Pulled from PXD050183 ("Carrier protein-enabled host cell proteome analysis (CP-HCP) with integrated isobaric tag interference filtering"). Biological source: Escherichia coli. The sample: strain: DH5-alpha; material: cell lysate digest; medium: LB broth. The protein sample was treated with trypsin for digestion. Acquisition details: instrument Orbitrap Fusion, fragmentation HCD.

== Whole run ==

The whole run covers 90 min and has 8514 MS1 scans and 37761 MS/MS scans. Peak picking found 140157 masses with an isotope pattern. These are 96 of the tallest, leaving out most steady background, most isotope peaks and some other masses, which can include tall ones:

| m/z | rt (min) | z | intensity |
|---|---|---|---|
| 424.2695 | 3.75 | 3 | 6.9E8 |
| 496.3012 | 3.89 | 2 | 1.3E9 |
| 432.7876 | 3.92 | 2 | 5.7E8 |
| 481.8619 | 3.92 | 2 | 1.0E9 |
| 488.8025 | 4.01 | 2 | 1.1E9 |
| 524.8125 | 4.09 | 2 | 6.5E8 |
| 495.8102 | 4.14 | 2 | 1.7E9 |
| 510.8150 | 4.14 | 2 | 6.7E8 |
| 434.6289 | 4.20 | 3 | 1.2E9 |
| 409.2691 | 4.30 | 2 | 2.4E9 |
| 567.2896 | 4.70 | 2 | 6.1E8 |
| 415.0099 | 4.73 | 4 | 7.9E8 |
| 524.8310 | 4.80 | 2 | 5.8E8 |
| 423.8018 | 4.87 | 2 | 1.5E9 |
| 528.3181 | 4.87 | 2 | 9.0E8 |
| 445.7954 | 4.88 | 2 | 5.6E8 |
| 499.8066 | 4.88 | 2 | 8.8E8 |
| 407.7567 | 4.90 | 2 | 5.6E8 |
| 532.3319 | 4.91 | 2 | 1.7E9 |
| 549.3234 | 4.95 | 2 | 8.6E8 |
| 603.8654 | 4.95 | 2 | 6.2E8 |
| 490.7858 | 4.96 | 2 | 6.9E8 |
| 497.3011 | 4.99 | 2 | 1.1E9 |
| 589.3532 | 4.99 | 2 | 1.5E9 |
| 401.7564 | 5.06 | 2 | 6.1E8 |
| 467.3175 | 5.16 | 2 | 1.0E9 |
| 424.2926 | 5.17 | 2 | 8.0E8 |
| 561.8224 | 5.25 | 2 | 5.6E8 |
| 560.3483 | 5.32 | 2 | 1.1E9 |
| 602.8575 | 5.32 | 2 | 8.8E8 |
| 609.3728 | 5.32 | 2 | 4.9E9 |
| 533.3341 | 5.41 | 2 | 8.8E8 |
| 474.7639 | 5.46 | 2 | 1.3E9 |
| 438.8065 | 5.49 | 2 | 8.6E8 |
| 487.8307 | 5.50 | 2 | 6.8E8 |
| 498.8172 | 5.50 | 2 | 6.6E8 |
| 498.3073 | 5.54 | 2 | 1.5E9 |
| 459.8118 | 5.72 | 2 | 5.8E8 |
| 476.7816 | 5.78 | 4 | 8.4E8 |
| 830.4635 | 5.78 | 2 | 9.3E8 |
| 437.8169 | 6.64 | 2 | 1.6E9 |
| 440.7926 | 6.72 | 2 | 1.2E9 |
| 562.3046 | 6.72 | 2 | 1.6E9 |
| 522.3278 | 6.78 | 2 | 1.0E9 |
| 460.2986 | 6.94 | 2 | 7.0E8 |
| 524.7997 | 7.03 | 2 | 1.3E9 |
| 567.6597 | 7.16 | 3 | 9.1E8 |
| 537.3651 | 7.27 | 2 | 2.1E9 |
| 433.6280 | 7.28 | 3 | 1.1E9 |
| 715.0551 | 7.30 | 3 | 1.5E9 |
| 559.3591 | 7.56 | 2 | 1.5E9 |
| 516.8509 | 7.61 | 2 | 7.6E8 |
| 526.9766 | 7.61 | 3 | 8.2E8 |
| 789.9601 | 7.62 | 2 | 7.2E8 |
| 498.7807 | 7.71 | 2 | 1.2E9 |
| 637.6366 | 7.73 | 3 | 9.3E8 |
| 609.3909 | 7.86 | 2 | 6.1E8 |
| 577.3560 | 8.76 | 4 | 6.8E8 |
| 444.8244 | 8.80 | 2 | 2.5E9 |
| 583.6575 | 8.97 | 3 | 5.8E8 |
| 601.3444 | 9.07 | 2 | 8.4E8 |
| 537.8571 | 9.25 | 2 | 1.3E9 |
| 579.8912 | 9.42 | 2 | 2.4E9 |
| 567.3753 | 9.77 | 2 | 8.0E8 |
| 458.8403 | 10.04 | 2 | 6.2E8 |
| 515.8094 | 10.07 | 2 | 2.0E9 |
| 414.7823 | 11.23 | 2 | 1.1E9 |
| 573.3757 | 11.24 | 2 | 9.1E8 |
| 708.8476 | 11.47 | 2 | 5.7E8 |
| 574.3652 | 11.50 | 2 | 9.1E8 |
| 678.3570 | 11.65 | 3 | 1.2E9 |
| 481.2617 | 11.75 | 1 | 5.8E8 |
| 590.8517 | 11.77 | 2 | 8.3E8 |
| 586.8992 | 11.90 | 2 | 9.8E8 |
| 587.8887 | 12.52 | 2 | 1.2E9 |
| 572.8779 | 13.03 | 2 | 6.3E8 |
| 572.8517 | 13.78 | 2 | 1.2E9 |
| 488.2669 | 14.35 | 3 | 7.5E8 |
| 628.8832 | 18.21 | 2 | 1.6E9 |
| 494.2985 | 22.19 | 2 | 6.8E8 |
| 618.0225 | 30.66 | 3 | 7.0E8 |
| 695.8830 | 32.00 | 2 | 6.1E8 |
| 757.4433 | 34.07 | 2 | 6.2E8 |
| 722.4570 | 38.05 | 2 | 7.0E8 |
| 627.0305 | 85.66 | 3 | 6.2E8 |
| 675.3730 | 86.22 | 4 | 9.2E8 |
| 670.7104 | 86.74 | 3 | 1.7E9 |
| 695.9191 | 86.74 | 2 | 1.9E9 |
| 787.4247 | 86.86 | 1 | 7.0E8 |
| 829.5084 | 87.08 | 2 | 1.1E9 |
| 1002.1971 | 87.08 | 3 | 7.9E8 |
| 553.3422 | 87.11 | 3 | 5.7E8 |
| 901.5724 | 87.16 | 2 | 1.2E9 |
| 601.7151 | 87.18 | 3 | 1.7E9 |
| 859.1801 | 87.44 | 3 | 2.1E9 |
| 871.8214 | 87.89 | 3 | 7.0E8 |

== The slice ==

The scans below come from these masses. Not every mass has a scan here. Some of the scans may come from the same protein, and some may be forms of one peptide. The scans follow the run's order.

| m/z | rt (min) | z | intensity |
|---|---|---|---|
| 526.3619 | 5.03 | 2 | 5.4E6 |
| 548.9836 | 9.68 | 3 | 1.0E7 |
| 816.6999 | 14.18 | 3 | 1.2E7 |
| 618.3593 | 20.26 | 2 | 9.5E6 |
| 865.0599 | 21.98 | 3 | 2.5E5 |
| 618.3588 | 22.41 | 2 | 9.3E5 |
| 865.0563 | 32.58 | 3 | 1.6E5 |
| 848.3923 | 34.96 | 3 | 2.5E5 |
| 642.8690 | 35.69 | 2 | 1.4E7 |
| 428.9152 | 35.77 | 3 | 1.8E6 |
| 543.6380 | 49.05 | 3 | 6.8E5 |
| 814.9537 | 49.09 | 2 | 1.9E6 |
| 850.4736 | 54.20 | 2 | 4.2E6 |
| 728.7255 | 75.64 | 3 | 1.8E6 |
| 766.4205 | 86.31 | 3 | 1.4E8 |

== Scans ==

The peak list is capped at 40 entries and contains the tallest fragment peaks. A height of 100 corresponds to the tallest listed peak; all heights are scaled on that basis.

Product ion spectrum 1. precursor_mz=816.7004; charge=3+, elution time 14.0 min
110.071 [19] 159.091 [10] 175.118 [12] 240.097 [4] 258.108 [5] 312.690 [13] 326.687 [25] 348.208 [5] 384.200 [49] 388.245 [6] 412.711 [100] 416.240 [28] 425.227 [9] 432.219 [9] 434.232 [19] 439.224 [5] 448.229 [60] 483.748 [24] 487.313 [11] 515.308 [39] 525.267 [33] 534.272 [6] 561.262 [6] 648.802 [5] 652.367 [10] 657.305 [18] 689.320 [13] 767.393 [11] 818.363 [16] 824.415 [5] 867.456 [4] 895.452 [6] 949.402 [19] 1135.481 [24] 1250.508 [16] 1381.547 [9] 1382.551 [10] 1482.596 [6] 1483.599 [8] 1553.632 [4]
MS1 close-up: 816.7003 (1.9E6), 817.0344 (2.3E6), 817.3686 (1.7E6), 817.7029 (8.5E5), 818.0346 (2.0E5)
Top candidate: [TMT6plex]-GEVHDGAATMDWMEQEQER
Chance of being right: 99%
Other contenders: none found
Peaks accounted for: 110.071 H immonium, 159.091 W immonium, 175.118 y1, 240.097 internal EQ-H2O, 258.108 internal EQ, 326.687 b4²⁺, 384.200 b5²⁺, 388.245 a2, 412.711 b6²⁺, 416.240 b2, 432.219 y3, 439.224 b7-H2O²⁺, 448.229 b7²⁺, 483.748 b8²⁺, 487.313 a3, 515.308 b3, 525.267 b9-H2O²⁺, 534.272 b9²⁺, 561.262 y4, 652.367 b4, 657.305 b11²⁺, 689.320 y5, 767.393 b5, 818.363 y6, 824.415 b6, 867.456 a7, 895.452 b7, 949.402 y7, 1135.481 y8, 1250.508 y9, 1381.547 y10, 1382.551 y10 13C, 1482.596 y11, 1483.599 y11 13C, 1553.632 y12

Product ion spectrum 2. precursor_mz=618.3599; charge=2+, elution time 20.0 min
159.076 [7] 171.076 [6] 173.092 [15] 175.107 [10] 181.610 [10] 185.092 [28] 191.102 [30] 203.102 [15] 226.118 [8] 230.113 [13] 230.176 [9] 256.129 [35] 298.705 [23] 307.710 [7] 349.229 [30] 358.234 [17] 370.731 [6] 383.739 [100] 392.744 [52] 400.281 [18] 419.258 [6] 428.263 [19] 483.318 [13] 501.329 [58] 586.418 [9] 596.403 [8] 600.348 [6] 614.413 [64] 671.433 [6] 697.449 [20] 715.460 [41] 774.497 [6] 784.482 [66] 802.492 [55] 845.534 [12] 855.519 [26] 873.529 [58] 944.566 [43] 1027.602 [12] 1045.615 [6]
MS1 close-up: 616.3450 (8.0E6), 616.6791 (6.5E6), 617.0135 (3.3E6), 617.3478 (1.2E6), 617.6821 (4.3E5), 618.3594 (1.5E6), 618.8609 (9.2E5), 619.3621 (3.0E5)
Top candidate: [TMT6plex]-GITITSAATTA
Chance of being right: 99%
Other contenders: none found
Peaks accounted for: 159.076 internal SA, 173.092 y2-H2O, 175.107 internal TT-CO, 185.092 internal TT-H2O, 191.102 y2, 203.102 internal TT, 230.113 internal SAA, 400.281 b2, 483.318 b3-H2O, 501.329 b3, 586.418 a4, 596.403 b4-H2O, 614.413 b4, 697.449 b5-H2O, 715.460 b5, 774.497 a6, 784.482 b6-H2O, 802.492 b6, 845.534 a7, 855.519 b7-H2O, 873.529 b7, 944.566 b8, 1027.602 b9-H2O, 1045.615 b9

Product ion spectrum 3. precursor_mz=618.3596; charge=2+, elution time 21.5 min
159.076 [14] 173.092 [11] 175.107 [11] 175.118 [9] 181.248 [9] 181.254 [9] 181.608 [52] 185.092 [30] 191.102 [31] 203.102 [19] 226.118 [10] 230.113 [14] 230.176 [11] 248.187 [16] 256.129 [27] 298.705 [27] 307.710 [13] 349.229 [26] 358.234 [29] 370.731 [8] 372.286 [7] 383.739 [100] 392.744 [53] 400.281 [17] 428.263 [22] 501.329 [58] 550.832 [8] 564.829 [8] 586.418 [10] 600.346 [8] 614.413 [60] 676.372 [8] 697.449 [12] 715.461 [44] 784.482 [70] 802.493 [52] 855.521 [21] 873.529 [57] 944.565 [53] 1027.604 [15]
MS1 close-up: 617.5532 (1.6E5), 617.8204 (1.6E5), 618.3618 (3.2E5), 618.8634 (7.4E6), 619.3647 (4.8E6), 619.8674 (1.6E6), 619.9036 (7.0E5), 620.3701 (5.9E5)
Same precursor as scan 2, but 2 min later. Recurring here: scan 2's b2, b3, b4, b5, b6, b7, b8 and y2.
Top candidate: [TMT6plex]-GITITSAATTA
Chance of being right: 99%
Other contenders: none found
Peaks accounted for: 159.076 internal SA, 173.092 y2-H2O, 175.107 internal TT-CO, 185.092 internal TT-H2O, 191.102 y2, 203.102 internal TT, 230.113 internal SAA, 372.286 a2, 400.281 b2, 501.329 b3, 586.418 a4, 614.413 b4, 697.449 b5-H2O, 715.461 b5, 784.482 b6-H2O, 802.493 b6, 855.521 b7-H2O, 873.529 b7, 944.565 b8, 1027.604 b9-H2O

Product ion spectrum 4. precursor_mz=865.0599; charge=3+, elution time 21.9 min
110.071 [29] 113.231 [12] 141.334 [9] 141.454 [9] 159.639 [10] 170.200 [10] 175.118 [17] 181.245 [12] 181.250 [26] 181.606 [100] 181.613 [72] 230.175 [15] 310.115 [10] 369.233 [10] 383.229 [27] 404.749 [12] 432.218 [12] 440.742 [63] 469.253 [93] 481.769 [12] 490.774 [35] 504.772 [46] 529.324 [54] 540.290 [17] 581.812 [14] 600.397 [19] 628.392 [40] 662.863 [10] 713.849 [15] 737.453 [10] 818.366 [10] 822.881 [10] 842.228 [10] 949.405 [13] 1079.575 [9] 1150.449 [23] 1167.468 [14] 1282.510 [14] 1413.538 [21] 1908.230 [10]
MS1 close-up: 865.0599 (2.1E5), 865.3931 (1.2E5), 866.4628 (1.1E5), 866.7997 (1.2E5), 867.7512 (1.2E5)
Compared with scan 1, this peptide measures about 145.08 Da heavier. Shared peaks include scan 1's y1, y3 and y6.
Top candidate: [TMT6plex]-IGEVHDGAATMDW[Oxidation]M[Oxidation]EQEQER
Chance of being right: 99%
Other contenders: none found
Peaks accounted for: 110.071 H immonium, 175.118 y1, 310.115 internal HDG, 383.229 b5²⁺, 432.218 y3, 440.742 b6²⁺, 469.253 b7²⁺, 504.772 b8²⁺, 529.324 b3, 540.290 b9²⁺, 581.812 b10-H2O²⁺, 600.397 a4, 628.392 b4, 713.849 b12²⁺, 818.366 y6, 1079.575 b9, 1150.449 y8-NH3, 1167.468 y8, 1282.510 y9, 1413.538 y10

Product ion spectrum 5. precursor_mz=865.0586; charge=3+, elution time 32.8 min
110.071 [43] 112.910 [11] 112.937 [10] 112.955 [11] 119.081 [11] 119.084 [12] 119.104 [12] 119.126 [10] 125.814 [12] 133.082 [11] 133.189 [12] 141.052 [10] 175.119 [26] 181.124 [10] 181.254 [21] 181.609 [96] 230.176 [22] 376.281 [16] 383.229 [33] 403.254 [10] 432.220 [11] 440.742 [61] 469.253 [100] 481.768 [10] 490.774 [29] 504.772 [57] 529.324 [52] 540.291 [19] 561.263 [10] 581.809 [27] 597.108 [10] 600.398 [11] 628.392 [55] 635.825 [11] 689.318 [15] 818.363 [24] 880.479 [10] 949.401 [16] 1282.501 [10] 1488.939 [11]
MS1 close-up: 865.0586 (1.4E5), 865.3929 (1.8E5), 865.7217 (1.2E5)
Same precursor as scan 4, but 11 min later. A modification may sit on another residue here, which would move the fragments between the two sites. The peaks in common include scan 4's b5²⁺, b6²⁺, b7²⁺, b8²⁺, b9²⁺, y1, y3 and y6.
Top candidate: [TMT6plex]-IGEVHDGAATM[Oxidation]DWM[Oxidation]EQEQER
Chance of being right: 80%
Other contenders: [TMT6plex]-IGEVHDGAATM[Oxidation]DW[Oxidation]MEQEQER, 15%
Peaks accounted for, taking the likeliest candidate: 110.071 H immonium, 175.119 y1, 383.229 b5²⁺, 432.220 y3, 440.742 b6²⁺, 469.253 b7²⁺, 504.772 b8²⁺, 529.324 b3, 540.291 b9²⁺, 561.263 y4, 581.809 b10-H2O²⁺, 600.398 a4, 628.392 b4, 689.318 y5, 818.363 y6, 880.479 b6

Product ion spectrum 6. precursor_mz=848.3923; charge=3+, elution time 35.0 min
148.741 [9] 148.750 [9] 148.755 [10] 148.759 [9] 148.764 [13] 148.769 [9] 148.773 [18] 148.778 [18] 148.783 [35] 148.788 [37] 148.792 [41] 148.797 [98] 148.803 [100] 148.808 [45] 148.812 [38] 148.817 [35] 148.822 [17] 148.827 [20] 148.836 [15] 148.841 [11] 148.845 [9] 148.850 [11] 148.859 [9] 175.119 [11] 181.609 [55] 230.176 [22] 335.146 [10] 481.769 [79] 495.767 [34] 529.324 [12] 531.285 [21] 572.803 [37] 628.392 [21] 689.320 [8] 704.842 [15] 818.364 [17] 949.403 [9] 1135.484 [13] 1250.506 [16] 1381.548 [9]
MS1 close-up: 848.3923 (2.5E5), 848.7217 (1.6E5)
Compared with scan 4, the neutral mass is about 50.00 Da lighter. The peaks in common include scan 4's b3, b4, y1 and y6.
Top candidate: [TMT6plex]-IGEVHD[Dehydrated]GAATMDWMEQEQER
Chance of being right: 85%
Other contenders: none found
Peaks accounted for: 175.119 y1, 495.767 b8²⁺, 529.324 b3, 531.285 b9²⁺, 572.803 b10-H2O²⁺, 628.392 b4, 689.320 y5, 704.842 b12²⁺, 818.364 y6, 949.403 y7, 1135.484 y8, 1250.506 y9, 1381.548 y10

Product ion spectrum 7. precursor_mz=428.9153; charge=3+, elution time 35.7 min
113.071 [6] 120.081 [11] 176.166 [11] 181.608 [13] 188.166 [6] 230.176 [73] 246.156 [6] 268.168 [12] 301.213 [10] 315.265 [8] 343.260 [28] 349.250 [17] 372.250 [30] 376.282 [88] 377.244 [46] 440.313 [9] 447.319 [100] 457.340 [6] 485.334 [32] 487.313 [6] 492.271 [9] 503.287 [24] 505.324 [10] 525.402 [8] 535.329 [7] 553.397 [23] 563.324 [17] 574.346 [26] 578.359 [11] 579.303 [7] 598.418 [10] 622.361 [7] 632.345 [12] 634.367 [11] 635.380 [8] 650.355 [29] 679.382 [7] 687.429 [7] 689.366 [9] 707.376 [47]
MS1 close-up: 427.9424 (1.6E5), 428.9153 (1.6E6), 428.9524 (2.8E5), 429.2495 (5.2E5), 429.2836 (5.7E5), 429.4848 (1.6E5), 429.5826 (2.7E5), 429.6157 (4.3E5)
Top candidate: [TMT6plex]-FWSGMAK[TMT6plex]
Chance of being right: 99%
Other contenders: none found
Peaks accounted for: 120.081 F immonium, 349.250 a1, 376.282 y1, 377.244 b1, 447.319 y2, 535.329 a2, 563.324 b2, 578.359 y3, 622.361 a3, 632.345 b3-H2O, 635.380 y4, 650.355 b3, 679.382 a4, 689.366 b4-H2O, 707.376 b4

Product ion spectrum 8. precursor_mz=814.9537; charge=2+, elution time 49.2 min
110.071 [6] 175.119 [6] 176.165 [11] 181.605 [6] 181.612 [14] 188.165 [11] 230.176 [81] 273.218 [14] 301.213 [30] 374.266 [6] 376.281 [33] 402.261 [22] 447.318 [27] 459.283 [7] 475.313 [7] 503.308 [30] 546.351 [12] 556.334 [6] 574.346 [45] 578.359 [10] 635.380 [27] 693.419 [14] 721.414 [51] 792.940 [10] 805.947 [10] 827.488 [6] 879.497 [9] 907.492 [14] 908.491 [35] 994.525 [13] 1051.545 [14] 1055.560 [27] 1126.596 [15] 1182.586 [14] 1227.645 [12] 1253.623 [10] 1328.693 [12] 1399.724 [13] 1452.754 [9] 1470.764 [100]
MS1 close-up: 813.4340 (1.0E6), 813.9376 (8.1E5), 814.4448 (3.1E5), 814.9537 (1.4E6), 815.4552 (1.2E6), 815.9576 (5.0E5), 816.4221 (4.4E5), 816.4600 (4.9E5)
Against scan 7, the neutral mass is about 344.17 Da heavier. The peaks in common include scan 7's y1, y2, y3 and y4. Moved by the same mass: that scan's b1 to 721.414 (b5 here), b2 to 907.492 (b6 here), b3 to 994.525 (b7 here), b4 to 1051.545 (b8 here).
Top candidate: [TMT6plex]-ATTAFWSGMAK[TMT6plex]
Chance of being right: 99%
Other contenders: none found
Peaks accounted for: 273.218 a1, 301.213 b1, 374.266 a2, 376.281 y1, 402.261 b2, 447.318 y2, 475.313 a3, 503.308 b3, 546.351 a4, 556.334 b4-H2O, 574.346 b4, 578.359 y3, 635.380 y4, 693.419 a5, 721.414 b5, 805.947 prec-H2O²⁺, 879.497 a6, 907.492 b6, 908.491 y6, 994.525 b7, 1051.545 b8, 1055.560 y7, 1126.596 y8, 1182.586 b9, 1227.645 y9, 1253.623 b10, 1328.693 y10

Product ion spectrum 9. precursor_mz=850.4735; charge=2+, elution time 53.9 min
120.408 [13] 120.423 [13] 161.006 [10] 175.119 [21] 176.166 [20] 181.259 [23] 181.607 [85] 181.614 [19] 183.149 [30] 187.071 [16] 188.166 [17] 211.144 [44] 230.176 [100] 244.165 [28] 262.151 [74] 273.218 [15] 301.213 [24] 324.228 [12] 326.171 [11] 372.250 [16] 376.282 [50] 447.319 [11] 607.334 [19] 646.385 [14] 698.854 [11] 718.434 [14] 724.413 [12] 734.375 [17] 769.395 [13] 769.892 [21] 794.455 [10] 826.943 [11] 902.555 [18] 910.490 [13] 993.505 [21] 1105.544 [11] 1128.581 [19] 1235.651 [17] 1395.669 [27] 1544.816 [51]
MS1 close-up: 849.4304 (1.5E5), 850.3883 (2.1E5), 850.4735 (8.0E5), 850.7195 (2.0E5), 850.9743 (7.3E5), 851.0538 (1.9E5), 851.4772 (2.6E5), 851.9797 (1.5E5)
Top candidate: [TMT6plex]-AATTAFWSGMAK[TMT6plex]
Chance of being right: 40%
Other contenders: none found
Peaks accounted for: 372.250 b2, 376.282 y1, 447.319 y2

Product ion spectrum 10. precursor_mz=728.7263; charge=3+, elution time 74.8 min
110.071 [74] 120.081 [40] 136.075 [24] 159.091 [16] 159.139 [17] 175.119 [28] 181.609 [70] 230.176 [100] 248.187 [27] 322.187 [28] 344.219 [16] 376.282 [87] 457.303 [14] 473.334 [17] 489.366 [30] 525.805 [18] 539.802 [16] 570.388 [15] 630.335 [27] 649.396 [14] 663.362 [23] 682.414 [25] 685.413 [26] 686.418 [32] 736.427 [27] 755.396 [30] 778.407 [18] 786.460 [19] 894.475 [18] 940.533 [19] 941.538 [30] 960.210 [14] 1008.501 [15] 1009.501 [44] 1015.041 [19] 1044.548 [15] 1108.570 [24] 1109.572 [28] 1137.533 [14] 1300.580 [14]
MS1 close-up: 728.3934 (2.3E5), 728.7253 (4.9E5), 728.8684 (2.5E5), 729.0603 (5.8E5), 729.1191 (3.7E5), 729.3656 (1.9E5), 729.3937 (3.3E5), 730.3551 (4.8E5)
Top candidate: [TMT6plex]-NIIDTPGHVDFTIEVER
Chance of being right: 99%
Other contenders: none found
Peaks accounted for: 110.071 H immonium, 120.081 F immonium, 175.119 y1, 344.219 b1, 457.303 b2, 570.388 b3, 685.413 b4, 786.460 b5, 940.533 b7, 1008.501 y8

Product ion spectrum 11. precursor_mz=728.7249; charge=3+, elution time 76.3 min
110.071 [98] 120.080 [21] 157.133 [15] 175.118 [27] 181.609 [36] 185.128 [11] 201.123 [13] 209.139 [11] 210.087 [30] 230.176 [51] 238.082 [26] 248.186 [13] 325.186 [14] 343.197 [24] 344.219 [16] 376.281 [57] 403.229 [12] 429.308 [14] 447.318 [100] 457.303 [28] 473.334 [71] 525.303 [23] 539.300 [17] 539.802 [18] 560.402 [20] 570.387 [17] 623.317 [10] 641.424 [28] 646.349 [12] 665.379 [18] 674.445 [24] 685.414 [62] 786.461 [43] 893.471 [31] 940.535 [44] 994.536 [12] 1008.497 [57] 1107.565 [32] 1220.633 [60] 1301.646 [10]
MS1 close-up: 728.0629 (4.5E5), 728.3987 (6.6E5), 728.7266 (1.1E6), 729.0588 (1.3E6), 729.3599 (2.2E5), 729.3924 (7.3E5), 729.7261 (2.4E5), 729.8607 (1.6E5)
The same precursor as scan 10, but 2 min later. Recurring here: scan 10's b1, b2, b3, b4, b5, b7, y1 and y8.
Top candidate: [TMT6plex]-NIIDTPGHVDFTIEVER
Chance of being right: 99%
Other contenders: none found
Peaks accounted for: 110.071 H immonium, 120.080 F immonium, 175.118 y1, 344.219 b1, 403.229 y3, 429.308 a2, 457.303 b2, 539.300 b8²⁺, 539.802 b8²⁺ 13C, 570.387 b3, 646.349 b10²⁺, 685.414 b4, 786.461 b5, 893.471 y7, 940.535 b7, 1008.497 y8, 1107.565 y9, 1301.646 y11

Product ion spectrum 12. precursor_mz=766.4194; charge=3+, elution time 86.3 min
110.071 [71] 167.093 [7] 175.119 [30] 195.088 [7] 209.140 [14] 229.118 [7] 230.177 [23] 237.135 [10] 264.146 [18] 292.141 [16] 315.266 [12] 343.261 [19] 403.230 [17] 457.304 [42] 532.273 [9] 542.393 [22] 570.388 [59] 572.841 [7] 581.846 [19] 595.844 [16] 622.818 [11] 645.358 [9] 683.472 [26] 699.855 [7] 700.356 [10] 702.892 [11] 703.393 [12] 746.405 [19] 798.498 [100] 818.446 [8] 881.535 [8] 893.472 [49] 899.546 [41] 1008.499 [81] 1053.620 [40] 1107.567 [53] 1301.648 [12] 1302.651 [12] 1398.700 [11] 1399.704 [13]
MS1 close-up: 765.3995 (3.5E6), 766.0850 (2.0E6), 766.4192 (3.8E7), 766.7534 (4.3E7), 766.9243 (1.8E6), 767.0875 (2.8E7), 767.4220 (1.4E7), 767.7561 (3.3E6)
Relative to scan 10, this peptide measures about 113.08 Da heavier. The peaks in common include scan 10's y1 and y8. Moved by the same mass: scan 10's b2 to 570.388 (b3 here), b3 to 683.472 (b4 here), b4 to 798.498 (b5 here), b5 to 899.546 (b6 here), b7 to 1053.620 (b8 here).
Top candidate: [TMT6plex]-INIIDTPGHVDFTIEVER
Chance of being right: 99%
Other contenders: none found
Peaks accounted for: 110.071 H immonium, 167.093 internal GH-CO, 175.119 y1, 195.088 internal GH, 209.140 internal HV-CO, 229.118 internal ID, 237.135 internal HV, 292.141 internal PGH, 403.230 y3, 532.273 y4, 542.393 a3, 570.388 b3, 595.844 b9²⁺, 622.818 y10²⁺, 645.358 y5, 683.472 b4, 699.855 y12²⁺, 700.356 y12²⁺ 13C, 702.892 b11²⁺, 703.393 b11²⁺ 13C, 746.405 y6, 798.498 b5, 881.535 b6-H2O, 893.472 y7, 899.546 b6, 1008.499 y8, 1053.620 b8, 1107.567 y9, 1301.648 y11, 1302.651 y11 13C, 1398.700 y12, 1399.704 y12 13C

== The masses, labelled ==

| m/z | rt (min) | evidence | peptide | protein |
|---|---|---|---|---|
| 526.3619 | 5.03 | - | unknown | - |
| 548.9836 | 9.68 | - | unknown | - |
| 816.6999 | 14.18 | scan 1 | [TMT6plex]-GEVHDGAATMDWMEQEQER | fusA |
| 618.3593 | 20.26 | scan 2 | [TMT6plex]-GITITSAATTA | fusA |
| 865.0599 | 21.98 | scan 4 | [TMT6plex]-IGEVHDGAATMDW[Oxidation]M[Oxidation]EQEQER | fusA |
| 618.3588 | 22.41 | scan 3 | [TMT6plex]-GITITSAATTA | fusA |
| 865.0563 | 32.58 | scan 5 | [TMT6plex]-IGEVHDGAATM[Oxidation]DWM[Oxidation]EQEQER (site uncertain) | fusA |
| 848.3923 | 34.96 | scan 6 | [TMT6plex]-IGEVHD[Dehydrated]GAATMDWMEQEQER | fusA |
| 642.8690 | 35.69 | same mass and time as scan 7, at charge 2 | [TMT6plex]-FWSGMAK[TMT6plex] | fusA |
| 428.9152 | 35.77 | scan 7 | [TMT6plex]-FWSGMAK[TMT6plex] | fusA |
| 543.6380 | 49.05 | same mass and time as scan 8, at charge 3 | [TMT6plex]-ATTAFWSGMAK[TMT6plex] | fusA |
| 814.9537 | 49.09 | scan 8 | [TMT6plex]-ATTAFWSGMAK[TMT6plex] | fusA |
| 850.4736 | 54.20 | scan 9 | [TMT6plex]-AATTAFWSGMAK[TMT6plex] (only a guess) | fusA, if the peptide is right |
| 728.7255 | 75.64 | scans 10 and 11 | [TMT6plex]-NIIDTPGHVDFTIEVER | fusA |
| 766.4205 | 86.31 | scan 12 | [TMT6plex]-INIIDTPGHVDFTIEVER | fusA |

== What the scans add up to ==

- Scans 1, 2, 3, 4, 5, 6, 7, 8, 10, 11 and 12: 7 peptides of Elongation factor G (fusA, P0A6N0). These scans cover residues 40-77 and 84-101 of its 704 residues. Scan 9 may belong here too.